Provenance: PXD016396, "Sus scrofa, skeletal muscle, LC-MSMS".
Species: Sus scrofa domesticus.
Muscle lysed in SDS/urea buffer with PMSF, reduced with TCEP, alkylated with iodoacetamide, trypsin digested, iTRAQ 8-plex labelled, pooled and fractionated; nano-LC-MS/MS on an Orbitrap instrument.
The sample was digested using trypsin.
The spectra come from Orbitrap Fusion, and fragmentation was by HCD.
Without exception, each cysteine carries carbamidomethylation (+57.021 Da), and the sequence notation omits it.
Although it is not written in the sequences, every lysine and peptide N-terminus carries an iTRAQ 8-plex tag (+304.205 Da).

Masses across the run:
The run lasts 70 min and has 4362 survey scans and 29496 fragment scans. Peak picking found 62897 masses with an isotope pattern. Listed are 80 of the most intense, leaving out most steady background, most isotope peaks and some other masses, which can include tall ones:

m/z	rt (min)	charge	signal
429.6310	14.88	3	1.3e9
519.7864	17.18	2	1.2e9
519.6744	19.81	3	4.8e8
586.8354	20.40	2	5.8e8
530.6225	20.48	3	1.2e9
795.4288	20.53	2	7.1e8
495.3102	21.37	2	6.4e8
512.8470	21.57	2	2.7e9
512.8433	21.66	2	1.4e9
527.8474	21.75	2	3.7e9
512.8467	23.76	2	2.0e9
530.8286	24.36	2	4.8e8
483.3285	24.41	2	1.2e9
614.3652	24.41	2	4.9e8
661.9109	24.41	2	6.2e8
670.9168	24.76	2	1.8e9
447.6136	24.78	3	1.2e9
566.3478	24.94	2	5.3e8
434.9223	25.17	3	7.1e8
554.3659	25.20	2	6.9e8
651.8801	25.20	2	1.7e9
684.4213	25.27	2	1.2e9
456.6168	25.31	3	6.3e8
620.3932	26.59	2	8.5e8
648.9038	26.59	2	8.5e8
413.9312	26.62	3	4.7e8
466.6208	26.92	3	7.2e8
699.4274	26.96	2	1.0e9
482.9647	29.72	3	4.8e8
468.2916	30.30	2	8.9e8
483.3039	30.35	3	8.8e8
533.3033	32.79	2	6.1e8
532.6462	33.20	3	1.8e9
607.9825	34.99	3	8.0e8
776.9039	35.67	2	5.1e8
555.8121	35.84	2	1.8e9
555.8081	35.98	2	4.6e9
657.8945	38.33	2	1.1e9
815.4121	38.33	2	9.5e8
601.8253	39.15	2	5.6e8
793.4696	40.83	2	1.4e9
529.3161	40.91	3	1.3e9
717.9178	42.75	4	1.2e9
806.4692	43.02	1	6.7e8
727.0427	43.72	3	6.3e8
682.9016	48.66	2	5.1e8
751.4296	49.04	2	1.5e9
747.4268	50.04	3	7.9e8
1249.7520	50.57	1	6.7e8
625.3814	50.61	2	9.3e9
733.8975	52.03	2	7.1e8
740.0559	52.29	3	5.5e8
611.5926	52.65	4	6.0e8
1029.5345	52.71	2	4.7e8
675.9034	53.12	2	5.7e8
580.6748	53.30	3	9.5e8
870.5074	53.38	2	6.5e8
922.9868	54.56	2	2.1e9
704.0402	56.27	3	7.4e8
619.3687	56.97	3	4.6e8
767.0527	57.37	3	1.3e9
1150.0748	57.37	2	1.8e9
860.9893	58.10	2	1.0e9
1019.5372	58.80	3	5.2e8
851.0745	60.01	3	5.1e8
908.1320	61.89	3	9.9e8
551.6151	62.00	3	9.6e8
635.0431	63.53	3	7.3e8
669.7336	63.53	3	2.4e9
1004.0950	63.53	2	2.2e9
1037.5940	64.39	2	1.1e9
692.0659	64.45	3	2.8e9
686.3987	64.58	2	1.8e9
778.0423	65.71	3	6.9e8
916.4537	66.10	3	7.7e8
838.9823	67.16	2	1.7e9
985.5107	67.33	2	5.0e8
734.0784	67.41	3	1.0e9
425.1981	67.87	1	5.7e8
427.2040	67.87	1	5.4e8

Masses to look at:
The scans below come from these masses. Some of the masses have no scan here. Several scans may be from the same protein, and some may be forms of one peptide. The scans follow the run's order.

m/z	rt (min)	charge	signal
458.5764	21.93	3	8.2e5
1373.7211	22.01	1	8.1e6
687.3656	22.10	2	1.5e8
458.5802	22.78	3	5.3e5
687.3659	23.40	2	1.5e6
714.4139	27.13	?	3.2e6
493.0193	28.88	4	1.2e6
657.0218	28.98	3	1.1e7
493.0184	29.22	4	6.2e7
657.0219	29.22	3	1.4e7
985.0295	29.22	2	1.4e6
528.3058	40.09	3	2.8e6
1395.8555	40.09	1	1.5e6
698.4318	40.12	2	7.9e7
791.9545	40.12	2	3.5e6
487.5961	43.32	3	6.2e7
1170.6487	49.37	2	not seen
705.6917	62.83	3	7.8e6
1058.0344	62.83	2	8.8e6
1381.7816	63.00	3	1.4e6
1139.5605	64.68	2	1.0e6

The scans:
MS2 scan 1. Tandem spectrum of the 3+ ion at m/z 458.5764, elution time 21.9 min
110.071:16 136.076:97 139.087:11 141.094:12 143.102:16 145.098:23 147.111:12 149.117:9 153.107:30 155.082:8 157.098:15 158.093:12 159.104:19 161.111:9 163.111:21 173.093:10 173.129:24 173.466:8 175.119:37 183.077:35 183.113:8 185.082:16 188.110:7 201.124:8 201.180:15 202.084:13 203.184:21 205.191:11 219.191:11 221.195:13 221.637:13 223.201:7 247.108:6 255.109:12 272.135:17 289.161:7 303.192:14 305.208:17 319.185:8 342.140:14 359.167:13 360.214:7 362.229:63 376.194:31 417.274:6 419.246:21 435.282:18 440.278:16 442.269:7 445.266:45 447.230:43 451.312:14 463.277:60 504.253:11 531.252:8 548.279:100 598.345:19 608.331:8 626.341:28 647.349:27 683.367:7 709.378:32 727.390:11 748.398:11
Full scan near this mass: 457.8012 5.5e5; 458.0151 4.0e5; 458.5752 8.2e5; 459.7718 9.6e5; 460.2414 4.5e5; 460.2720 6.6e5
Interpretation: GTYTVTASNR 90%
From: Titin (A0A480SN35)
Fragment annotation: 136.076 -> imm. Y, 145.098 -> int(TA-CO), 155.082 -> int(TA-H2O), 158.093 -> y1-NH3, 173.093 -> int(TA), 173.129 -> int(TV-CO), 175.119 -> y1, 183.113 -> int(TV-H2O), 201.124 -> int(TV), 272.135 -> y2-NH3, 289.161 -> y2, 359.167 -> y3-NH3, 362.229 -> b1, 376.194 -> y3, 435.282 -> a2, 445.266 -> b2-H2O, 447.230 -> y4, 463.277 -> b2, 531.252 -> y5-NH3, 548.279 -> y5, 598.345 -> a3, 608.331 -> b3-H2O, 626.341 -> b3, 647.349 -> y6, 709.378 -> b4-H2O, 727.390 -> b4, 748.398 -> y7

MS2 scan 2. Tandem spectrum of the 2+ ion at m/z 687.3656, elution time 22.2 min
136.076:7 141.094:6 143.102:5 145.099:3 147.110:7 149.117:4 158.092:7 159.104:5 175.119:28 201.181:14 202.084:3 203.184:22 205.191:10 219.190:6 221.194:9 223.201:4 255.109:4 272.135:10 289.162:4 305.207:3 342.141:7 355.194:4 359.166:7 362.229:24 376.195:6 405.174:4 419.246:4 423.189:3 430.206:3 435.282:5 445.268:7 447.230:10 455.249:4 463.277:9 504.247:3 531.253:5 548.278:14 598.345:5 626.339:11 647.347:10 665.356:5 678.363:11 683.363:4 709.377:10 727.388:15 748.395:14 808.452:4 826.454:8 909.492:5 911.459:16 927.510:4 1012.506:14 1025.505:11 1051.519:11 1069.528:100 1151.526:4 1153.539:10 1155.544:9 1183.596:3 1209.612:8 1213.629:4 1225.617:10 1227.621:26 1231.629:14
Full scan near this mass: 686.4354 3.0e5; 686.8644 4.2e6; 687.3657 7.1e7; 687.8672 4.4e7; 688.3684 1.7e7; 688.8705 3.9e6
Same neutral mass as scan 1, at another charge and at about the same time. The peaks in common include scan 1's b4, y1, y2, y3, y4, y5, y6 and y7.
Interpretation: GTYTVTASNR 99%
From: Titin (A0A480SN35)
Fragment annotation: 136.076 -> imm. Y, 158.092 -> y1-NH3, 175.119 -> y1, 202.084 -> int(SN), 272.135 -> y2-NH3, 289.162 -> y2, 359.166 -> y3-NH3, 362.229 -> b1, 376.195 -> y3, 430.206 -> y4-NH3, 435.282 -> a2, 445.268 -> b2-H2O, 447.230 -> y4, 463.277 -> b2, 531.253 -> y5-NH3, 548.278 -> y5, 598.345 -> a3, 626.339 -> b3, 647.347 -> y6, 678.363 -> prec-H2O++, 709.377 -> b4-H2O, 727.388 -> b4, 748.395 -> y7, 808.452 -> b5-H2O, 826.454 -> b5, 909.492 -> b6-H2O, 911.459 -> y8, 927.510 -> b6, 1012.506 -> y9

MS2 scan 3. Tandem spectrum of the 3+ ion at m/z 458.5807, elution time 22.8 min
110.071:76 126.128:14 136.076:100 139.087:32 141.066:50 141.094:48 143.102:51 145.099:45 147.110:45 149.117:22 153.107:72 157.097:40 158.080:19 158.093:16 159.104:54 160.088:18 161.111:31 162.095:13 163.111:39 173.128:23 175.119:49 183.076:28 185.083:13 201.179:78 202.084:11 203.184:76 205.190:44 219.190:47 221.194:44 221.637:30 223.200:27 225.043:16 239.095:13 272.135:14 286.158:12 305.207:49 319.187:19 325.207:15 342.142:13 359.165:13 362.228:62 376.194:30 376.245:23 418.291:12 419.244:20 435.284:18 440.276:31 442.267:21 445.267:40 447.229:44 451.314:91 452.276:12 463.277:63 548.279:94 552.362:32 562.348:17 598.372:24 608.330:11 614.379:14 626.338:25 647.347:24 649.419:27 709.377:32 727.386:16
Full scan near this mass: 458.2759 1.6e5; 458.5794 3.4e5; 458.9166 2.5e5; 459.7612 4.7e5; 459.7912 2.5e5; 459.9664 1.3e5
The same neutral mass as scan 2, at another charge. The peaks in common include that scan's b2, b3, b4, y1, y3, y4, y5 and y6.
Interpretation: GTYTVTASNR 99%
From: Titin (A0A480SN35)
Fragment annotation: 136.076 -> imm. Y, 158.093 -> y1-NH3, 175.119 -> y1, 272.135 -> y2-NH3, 359.165 -> y3-NH3, 362.228 -> b1, 376.194 -> y3, 435.284 -> a2, 445.267 -> b2-H2O, 447.229 -> y4, 463.277 -> b2, 548.279 -> y5, 608.330 -> b3-H2O, 626.338 -> b3, 647.347 -> y6, 709.377 -> b4-H2O, 727.386 -> b4

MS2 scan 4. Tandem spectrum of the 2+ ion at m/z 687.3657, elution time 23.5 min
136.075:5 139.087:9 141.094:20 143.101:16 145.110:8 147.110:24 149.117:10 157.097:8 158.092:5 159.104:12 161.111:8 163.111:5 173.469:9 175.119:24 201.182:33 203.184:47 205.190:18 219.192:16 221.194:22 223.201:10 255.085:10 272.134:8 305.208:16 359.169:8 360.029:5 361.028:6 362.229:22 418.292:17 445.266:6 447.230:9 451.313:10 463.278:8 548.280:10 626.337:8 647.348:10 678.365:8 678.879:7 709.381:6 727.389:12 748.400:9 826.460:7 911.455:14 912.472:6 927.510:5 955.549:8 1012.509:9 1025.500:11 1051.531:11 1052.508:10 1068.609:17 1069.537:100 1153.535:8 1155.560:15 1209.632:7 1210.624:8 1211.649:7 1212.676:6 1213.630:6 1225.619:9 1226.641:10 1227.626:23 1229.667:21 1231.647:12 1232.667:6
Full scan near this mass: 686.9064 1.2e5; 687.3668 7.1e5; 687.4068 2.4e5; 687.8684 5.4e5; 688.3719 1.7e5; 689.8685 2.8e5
Same precursor as scan 2. Recurring here: scan 2's b6, y1, y4, y5, y6, y7, y8 and y9.
Interpretation: GTYTVTASNR 99%
From: Titin (A0A480SN35)
Fragment annotation: 136.075 -> imm. Y, 158.092 -> y1-NH3, 175.119 -> y1, 272.134 -> y2-NH3, 359.169 -> y3-NH3, 362.229 -> b1, 445.266 -> b2-H2O, 447.230 -> y4, 463.278 -> b2, 548.280 -> y5, 626.337 -> b3, 647.348 -> y6, 678.365 -> prec-H2O++, 709.381 -> b4-H2O, 727.389 -> b4, 748.400 -> y7, 826.460 -> b5, 911.455 -> y8, 927.510 -> b6, 1012.509 -> y9

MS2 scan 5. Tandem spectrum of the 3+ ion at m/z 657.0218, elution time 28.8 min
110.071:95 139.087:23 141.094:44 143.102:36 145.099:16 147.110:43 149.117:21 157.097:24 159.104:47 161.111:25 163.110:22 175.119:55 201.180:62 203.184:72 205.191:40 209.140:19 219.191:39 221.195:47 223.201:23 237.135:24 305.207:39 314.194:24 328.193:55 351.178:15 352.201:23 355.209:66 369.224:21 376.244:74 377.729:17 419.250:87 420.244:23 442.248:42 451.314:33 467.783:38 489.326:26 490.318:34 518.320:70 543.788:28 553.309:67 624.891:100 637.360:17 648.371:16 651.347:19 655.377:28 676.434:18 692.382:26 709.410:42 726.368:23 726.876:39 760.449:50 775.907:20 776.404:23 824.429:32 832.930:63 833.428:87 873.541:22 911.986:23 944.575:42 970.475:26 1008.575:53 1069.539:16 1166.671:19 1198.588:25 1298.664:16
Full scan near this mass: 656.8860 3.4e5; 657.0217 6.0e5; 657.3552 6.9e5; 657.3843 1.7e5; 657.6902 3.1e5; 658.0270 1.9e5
Interpretation: NVHVEVYDRPSPPR 99%
From: Titin (A0A480SN35)
Fragment annotation: 110.071 -> imm. H, 175.119 -> y1, 328.193 -> b3++, 352.201 -> y3-NH3, 355.209 -> y6++, 369.224 -> y3, 377.729 -> b4++, 419.250 -> b1, 442.248 -> b5++, 518.320 -> b2, 543.788 -> y9++, 553.309 -> y5, 637.360 -> b3-H2O, 651.347 -> prec-NH3+++, 655.377 -> b3, 692.382 -> y6-NH3, 709.410 -> y6, 726.368 -> y12++, 726.876 -> y12++ isotope, 775.907 -> y13++, 776.404 -> y13++ isotope, 824.429 -> y7, 970.475 -> y8-NH3, 1069.539 -> y9-NH3, 1198.588 -> y10-NH3

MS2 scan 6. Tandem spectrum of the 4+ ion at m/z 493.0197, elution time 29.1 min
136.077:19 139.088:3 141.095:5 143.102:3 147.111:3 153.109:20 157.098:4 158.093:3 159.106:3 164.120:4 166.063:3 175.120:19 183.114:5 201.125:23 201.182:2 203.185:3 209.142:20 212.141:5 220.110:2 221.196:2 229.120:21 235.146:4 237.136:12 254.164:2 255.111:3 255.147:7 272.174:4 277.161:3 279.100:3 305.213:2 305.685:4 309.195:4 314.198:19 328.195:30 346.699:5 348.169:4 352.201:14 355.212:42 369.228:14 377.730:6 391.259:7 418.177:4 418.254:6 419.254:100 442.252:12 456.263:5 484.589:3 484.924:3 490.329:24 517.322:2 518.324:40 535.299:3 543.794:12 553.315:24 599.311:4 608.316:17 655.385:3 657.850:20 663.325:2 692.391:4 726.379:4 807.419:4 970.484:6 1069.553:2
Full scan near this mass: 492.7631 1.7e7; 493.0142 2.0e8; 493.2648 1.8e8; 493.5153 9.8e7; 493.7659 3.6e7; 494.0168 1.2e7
The same neutral mass as scan 5, in a different charge state and at about the same time. Recurring here: that scan's b4++, b5++, y1, y3, y5, y6++, y9++ and y12++.
Interpretation: NVHVEVYDRPSPPR 99%
From: Titin (A0A480SN35)
Fragment annotation: 136.077 -> imm. Y, 158.093 -> y1-NH3, 175.120 -> y1, 201.125 -> int(VE-CO), 209.142 -> int(VH-CO), 229.120 -> int(VE), 237.136 -> int(VH), 254.164 -> y2-H2O, 255.147 -> y2-NH3, 272.174 -> y2, 277.161 -> y5++, 279.100 -> int(YD), 305.213 -> whole tag, 328.195 -> b3++, 346.699 -> y6-NH3++, 352.201 -> y3-NH3, 355.212 -> y6++, 369.228 -> y3, 377.730 -> b4++, 391.259 -> a1, 419.254 -> b1, 442.252 -> b5++, 456.263 -> y4, 484.589 -> y12+++, 484.924 -> y12+++ isotope, 490.329 -> a2, 518.324 -> b2, 535.299 -> y5-H2O, 543.794 -> y9++, 553.315 -> y5, 599.311 -> y10-H2O++, 608.316 -> y10++, 655.385 -> b3, 657.850 -> y11++, 692.391 -> y6-NH3, 726.379 -> y12++, 807.419 -> y7-NH3, 970.484 -> y8-NH3, 1069.553 -> y9-NH3

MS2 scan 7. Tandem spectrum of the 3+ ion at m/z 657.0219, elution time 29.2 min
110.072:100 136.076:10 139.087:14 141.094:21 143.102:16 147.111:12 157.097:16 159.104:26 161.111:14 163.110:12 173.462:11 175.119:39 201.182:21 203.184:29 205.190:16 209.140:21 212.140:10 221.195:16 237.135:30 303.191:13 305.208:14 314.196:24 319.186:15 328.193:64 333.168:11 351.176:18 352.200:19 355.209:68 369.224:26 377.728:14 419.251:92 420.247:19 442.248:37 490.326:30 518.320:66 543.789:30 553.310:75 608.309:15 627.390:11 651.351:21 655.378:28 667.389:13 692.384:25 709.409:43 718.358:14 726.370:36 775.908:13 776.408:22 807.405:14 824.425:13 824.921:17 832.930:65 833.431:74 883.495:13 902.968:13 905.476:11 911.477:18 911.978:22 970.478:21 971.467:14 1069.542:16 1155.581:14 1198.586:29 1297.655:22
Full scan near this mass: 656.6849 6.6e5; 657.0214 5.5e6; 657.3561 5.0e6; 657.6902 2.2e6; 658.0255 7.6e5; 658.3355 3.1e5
The same precursor as scan 5 and at about the same time. Shared peaks include that scan's y3, y5, y6, y6++, y7, y9++, y12++ and y13++.
Interpretation: NVHVEVYDRPSPPR 99%
From: Titin (A0A480SN35)
Fragment annotation: 110.072 -> imm. H, 136.076 -> imm. Y, 175.119 -> y1, 209.140 -> int(VH-CO), 237.135 -> int(VH), 319.186 -> b3-H2O++, 328.193 -> b3++, 352.200 -> y3-NH3, 355.209 -> y6++, 369.224 -> y3, 377.728 -> b4++, 419.251 -> b1, 442.248 -> b5++, 490.326 -> a2, 518.320 -> b2, 543.789 -> y9++, 553.310 -> y5, 608.309 -> y10++, 627.390 -> a3, 651.351 -> prec-NH3+++, 655.378 -> b3, 692.384 -> y6-NH3, 709.409 -> y6, 726.370 -> y12++, 775.908 -> y13++, 776.408 -> y13++ isotope, 807.405 -> y7-NH3, 824.425 -> y7, 883.495 -> b5, 970.478 -> y8-NH3, 1069.542 -> y9-NH3, 1198.586 -> y10-NH3, 1297.655 -> y11-NH3

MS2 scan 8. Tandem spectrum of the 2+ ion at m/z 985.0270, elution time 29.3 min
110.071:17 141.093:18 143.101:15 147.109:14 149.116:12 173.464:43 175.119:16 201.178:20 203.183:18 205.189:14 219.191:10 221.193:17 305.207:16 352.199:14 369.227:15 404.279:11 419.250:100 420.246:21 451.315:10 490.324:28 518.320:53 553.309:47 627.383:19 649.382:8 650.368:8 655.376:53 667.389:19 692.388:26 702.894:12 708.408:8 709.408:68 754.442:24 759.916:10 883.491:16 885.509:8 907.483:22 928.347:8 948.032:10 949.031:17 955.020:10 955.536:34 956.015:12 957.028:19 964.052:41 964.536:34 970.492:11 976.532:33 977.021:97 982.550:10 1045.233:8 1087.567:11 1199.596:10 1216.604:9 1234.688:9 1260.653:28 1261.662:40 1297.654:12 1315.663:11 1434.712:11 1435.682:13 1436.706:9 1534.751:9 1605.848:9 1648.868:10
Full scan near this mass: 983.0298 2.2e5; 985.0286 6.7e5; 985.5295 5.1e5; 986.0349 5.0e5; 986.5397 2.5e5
The same neutral mass as scan 5, in a different charge state. Recurring here: scan 5's b1, b2, b3, y1, y3, y5 and y6.
Interpretation: NVHVEVYDRPSPPR 99%
From: Titin (A0A480SN35)
Fragment annotation: 110.071 -> imm. H, 175.119 -> y1, 352.199 -> y3-NH3, 369.227 -> y3, 419.250 -> b1, 490.324 -> a2, 518.320 -> b2, 553.309 -> y5, 627.383 -> a3, 655.376 -> b3, 692.388 -> y6-NH3, 709.408 -> y6, 754.442 -> b4, 883.491 -> b5, 964.536 -> b6-H2O, 970.492 -> y8-NH3, 976.532 -> prec-NH3++, 982.550 -> b6, 1260.653 -> b8, 1261.662 -> b8 isotope, 1297.654 -> y11-NH3, 1434.712 -> y12-NH3

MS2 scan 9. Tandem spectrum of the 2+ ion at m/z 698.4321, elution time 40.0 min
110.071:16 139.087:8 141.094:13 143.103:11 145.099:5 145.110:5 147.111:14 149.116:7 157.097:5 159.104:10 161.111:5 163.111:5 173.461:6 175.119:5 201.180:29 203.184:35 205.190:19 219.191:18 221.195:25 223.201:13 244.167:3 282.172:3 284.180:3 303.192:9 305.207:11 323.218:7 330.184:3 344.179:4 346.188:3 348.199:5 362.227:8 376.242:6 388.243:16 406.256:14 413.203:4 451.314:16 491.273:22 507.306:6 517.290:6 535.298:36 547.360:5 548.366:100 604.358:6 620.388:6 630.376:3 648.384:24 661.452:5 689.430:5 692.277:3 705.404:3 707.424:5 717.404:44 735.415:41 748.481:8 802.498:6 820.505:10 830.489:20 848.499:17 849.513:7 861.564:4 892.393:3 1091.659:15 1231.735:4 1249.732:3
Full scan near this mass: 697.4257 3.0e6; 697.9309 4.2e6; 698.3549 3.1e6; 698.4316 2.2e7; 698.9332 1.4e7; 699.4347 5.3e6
Interpretation: TELSIPK 99%
From: Titin (A0A480SN35)
Fragment annotation: 305.207 -> whole tag, 406.256 -> b1, 451.314 -> y1, 507.306 -> a2, 517.290 -> b2-H2O, 535.298 -> b2, 548.366 -> y2, 620.388 -> a3, 630.376 -> b3-H2O, 648.384 -> b3, 661.452 -> y3, 689.430 -> prec-H2O++, 717.404 -> b4-H2O, 735.415 -> b4, 748.481 -> y4, 820.505 -> a5, 830.489 -> b5-H2O, 848.499 -> b5, 861.564 -> y5

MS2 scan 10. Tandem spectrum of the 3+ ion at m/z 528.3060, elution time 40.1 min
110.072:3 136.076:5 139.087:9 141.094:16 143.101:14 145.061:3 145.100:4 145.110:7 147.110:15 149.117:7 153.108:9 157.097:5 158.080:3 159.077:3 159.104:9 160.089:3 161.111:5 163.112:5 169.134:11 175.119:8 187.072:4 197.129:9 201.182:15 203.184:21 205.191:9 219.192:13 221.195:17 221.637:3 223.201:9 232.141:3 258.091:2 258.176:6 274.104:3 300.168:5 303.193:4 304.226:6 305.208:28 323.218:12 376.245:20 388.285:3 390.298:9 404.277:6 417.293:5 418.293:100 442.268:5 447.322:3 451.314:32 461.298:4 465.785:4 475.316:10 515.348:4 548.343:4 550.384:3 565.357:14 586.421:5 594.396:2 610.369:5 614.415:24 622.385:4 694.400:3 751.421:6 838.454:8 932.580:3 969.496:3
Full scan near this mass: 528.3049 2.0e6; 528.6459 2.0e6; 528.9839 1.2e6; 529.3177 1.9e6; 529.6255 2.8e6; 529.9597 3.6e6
Interpretation: IPVMSGENK 99%
From: Titin (A0A480SN35)
Fragment annotation: 274.104 -> int(SGE), 390.298 -> a1, 418.293 -> b1, 451.314 -> y1, 515.348 -> b2, 565.357 -> y2, 586.421 -> a3, 614.415 -> b3, 694.400 -> y3, 751.421 -> y4, 838.454 -> y5, 969.496 -> y6

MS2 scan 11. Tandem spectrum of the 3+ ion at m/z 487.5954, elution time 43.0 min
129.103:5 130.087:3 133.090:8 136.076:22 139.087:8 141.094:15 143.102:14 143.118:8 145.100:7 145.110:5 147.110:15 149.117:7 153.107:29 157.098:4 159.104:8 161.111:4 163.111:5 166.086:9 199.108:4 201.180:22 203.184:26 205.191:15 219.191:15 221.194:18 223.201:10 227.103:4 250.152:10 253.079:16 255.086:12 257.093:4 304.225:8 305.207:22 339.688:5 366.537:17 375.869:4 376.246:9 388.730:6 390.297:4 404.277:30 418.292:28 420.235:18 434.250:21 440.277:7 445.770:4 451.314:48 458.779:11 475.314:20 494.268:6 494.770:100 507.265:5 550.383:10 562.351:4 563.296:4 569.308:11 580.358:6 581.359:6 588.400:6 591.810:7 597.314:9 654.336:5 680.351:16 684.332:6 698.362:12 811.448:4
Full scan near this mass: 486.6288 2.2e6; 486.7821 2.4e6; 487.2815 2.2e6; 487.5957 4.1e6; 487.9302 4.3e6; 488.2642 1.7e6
Interpretation: DSLRPDHGLF 99%
From: Titin (A0A480SN35)
Fragment annotation: 166.086 -> y1, 388.730 -> b4++, 420.235 -> b1, 494.770 -> b6++, 507.265 -> b2, 563.296 -> b7++, 591.810 -> b8++

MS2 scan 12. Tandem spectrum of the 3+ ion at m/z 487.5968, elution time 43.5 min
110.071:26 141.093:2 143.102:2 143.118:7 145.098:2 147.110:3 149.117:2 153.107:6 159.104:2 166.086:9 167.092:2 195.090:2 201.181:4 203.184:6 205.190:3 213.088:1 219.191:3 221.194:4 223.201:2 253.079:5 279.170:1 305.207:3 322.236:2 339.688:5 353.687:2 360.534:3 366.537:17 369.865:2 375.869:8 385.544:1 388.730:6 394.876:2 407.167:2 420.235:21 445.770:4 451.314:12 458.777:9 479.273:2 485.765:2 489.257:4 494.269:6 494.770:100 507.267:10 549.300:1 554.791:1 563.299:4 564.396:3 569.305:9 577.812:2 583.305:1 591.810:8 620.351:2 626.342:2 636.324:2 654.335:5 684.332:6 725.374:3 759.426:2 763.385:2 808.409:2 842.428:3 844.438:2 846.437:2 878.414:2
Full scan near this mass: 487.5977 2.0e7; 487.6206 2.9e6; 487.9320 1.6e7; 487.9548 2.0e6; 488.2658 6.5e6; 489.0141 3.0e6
Same precursor as scan 11 and at about the same time. Recurring here: scan 11's b1, b2, b4++, b6++, b7++, b8++ and y1.
Interpretation: DSLRPDHGLF 99%
From: Titin (A0A480SN35)
Fragment annotation: 110.071 -> imm. H, 166.086 -> y1, 167.092 -> y1 isotope, 213.088 -> int(PD), 279.170 -> y2, 388.730 -> b4++, 407.167 -> int(PDHG), 420.235 -> b1, 479.273 -> a2, 485.765 -> b6-H2O++, 489.257 -> b2-H2O, 494.770 -> b6++, 507.267 -> b2, 554.791 -> b7-NH3++, 563.299 -> b7++, 583.305 -> b8-NH3++, 591.810 -> b8++, 620.351 -> b3, 759.426 -> b4-NH3

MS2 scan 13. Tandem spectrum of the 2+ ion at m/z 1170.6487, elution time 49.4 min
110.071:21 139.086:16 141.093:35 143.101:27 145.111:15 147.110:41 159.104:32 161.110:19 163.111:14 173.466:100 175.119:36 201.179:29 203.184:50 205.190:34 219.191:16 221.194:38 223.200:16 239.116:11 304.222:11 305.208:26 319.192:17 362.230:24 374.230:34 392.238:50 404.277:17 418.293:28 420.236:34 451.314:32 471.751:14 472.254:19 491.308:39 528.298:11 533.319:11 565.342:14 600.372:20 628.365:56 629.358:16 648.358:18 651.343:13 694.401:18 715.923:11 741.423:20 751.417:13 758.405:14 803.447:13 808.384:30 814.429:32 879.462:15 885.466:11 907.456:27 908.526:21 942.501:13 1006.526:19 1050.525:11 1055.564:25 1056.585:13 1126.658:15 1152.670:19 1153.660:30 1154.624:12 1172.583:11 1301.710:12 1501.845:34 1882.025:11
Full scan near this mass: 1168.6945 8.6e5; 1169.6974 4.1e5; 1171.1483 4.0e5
Interpretation: SVHADAGIYTITLENK 99%
From: Titin (A0A480SN35)
Fragment annotation: 110.071 -> imm. H, 305.208 -> whole tag, 392.238 -> b1, 451.314 -> y1, 491.308 -> b2, 600.372 -> a3, 628.365 -> b3, 651.343 -> b10-H2O++, 694.401 -> y3, 758.405 -> b12-H2O++, 814.429 -> b5, 879.462 -> b14-H2O++, 885.466 -> b6, 908.526 -> y5, 1055.564 -> b8

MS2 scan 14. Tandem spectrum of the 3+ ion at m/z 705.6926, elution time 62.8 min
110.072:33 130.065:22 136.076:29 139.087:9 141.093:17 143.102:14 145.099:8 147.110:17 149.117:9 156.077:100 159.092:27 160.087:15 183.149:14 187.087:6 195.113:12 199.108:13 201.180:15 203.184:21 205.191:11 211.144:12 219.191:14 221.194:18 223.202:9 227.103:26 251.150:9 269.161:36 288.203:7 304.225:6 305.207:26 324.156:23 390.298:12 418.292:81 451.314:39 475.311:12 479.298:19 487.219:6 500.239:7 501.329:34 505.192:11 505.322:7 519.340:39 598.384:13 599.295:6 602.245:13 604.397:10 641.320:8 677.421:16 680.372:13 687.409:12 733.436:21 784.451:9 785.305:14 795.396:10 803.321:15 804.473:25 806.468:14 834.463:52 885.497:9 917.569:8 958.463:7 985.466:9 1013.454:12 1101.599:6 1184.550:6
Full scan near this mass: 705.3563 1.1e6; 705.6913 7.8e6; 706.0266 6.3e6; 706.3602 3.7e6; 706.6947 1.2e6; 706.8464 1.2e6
Interpretation: LTWEPPEYDGGSPILH 99%
From: Titin (A0A480SN35)
Fragment annotation: 110.072 -> imm. H, 136.076 -> imm. Y, 156.077 -> y1, 159.092 -> imm. W, 183.149 -> int(PI-CO), 195.113 -> int(PP), 199.108 -> int(EP-CO), 211.144 -> int(PI), 227.103 -> int(EP), 251.150 -> y2-H2O, 269.161 -> y2, 324.156 -> int(EPP), 390.298 -> a1, 418.292 -> b1, 479.298 -> y4, 487.219 -> int(PPEY), 501.329 -> b2-H2O, 505.192 -> int(PEYD), 519.340 -> b2, 602.245 -> int(PPEYD), 641.320 -> y12++, 677.421 -> a3, 680.372 -> y7, 687.409 -> b3-H2O, 795.396 -> y8, 806.468 -> a4, 834.463 -> b4, 958.463 -> y9, 1184.550 -> y11

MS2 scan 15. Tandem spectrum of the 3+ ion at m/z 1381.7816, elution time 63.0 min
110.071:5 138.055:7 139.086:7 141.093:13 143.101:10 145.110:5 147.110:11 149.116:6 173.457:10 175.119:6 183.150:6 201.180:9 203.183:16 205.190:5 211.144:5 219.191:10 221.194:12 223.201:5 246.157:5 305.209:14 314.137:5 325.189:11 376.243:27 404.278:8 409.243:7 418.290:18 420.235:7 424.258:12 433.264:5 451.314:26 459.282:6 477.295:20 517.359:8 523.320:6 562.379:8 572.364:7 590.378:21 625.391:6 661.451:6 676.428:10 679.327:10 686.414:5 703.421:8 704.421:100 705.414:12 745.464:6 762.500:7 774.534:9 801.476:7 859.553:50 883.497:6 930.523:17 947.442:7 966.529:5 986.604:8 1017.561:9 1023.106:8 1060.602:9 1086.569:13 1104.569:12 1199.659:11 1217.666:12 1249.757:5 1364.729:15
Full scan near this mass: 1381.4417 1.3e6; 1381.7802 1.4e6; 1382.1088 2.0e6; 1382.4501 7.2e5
Interpretation: VKAVNEIGESEPSLPLNVVIQDDEVPPTIK isolated at M+1 55%
From: Titin (A0A480SN35), if the peptide is right
Fragment annotation: 305.209 -> whole tag, 404.278 -> b1, 451.314 -> y1, 625.391 -> b6++, 745.464 -> y4-NH3, 762.500 -> y4, 859.553 -> y5, 966.529 -> b13-NH3++, 1249.757 -> b6

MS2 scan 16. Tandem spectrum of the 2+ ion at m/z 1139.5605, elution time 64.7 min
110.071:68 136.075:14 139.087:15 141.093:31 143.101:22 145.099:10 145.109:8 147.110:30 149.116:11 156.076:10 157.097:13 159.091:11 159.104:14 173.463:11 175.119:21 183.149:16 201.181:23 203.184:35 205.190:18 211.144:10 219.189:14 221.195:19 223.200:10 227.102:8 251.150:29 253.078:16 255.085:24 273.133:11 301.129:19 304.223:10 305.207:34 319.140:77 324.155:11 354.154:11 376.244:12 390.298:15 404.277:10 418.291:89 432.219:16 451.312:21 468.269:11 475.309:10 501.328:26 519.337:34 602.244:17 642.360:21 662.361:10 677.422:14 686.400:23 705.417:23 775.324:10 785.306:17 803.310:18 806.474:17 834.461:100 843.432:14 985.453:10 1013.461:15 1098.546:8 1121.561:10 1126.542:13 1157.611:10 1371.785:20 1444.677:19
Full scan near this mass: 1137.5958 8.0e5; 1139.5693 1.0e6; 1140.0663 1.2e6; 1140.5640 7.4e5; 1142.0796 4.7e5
Relative to scan 14, the neutral mass is about 163.05 Da heavier. The peaks in common include scan 14's b1, b2 and b4. Moved by the same mass: scan 14's y2 to 432.219 (y3 here), y4 to 642.360 (y5 here), y7 to 843.432 (y8 here).
Interpretation: LTWEPPEYDGGSPILHY 99%
From: Titin (A0A480SN35)
Fragment annotation: 110.071 -> imm. H, 136.075 -> imm. Y, 159.091 -> imm. W, 183.149 -> int(PI-CO), 211.144 -> int(PI), 227.102 -> int(EP), 251.150 -> int(LH), 301.129 -> y2-H2O, 319.140 -> y2, 324.155 -> int(EPP), 390.298 -> a1, 418.291 -> b1, 432.219 -> y3, 501.328 -> b2-H2O, 519.337 -> b2, 602.244 -> int(PPEYD), 642.360 -> y5, 677.422 -> a3, 705.417 -> b3, 834.461 -> b4, 843.432 -> y8, 1157.611 -> b7, 1444.677 -> y13

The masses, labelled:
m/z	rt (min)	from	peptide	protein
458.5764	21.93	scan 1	GTYTVTASNR	Titin (A0A480SN35)
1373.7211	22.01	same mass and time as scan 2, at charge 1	GTYTVTASNR	Titin (A0A480SN35)
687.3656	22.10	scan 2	GTYTVTASNR	Titin (A0A480SN35)
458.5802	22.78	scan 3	GTYTVTASNR	Titin (A0A480SN35)
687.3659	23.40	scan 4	GTYTVTASNR	Titin (A0A480SN35)
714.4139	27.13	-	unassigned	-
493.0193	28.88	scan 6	NVHVEVYDRPSPPR	Titin (A0A480SN35)
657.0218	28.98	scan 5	NVHVEVYDRPSPPR	Titin (A0A480SN35)
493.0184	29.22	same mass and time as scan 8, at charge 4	NVHVEVYDRPSPPR	Titin (A0A480SN35)
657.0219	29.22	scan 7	NVHVEVYDRPSPPR	Titin (A0A480SN35)
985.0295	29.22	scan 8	NVHVEVYDRPSPPR	Titin (A0A480SN35)
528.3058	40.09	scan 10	IPVMSGENK	Titin (A0A480SN35)
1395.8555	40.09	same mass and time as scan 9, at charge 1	TELSIPK	Titin (A0A480SN35)
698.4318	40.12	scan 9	TELSIPK	Titin (A0A480SN35)
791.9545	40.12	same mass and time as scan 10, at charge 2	IPVMSGENK	Titin (A0A480SN35)
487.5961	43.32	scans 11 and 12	DSLRPDHGLF	Titin (A0A480SN35)
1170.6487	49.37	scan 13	SVHADAGIYTITLENK	Titin (A0A480SN35)
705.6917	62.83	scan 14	LTWEPPEYDGGSPILH	Titin (A0A480SN35)
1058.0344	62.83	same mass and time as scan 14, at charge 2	LTWEPPEYDGGSPILH	Titin (A0A480SN35)
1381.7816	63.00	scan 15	VKAVNEIGESEPSLPLNVVIQDDEVPPTIK isolated at M+1 (uncertain)	Titin (A0A480SN35), if the peptide is right
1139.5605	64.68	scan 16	LTWEPPEYDGGSPILHY	Titin (A0A480SN35)

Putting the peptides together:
- Scans 1, 2, 3, 4, 5, 6, 7, 8, 9, 10, 11, 12, 13, 14 and 16: 8 peptides of Titin (A0A480SN35). These scans cover residues 9224-9239, 9273-9289, 9302-9310, 9545-9554, 10235-10241, 10248-10257 and 10264-10277 of its 28113 residues. Scan 15 may belong here too.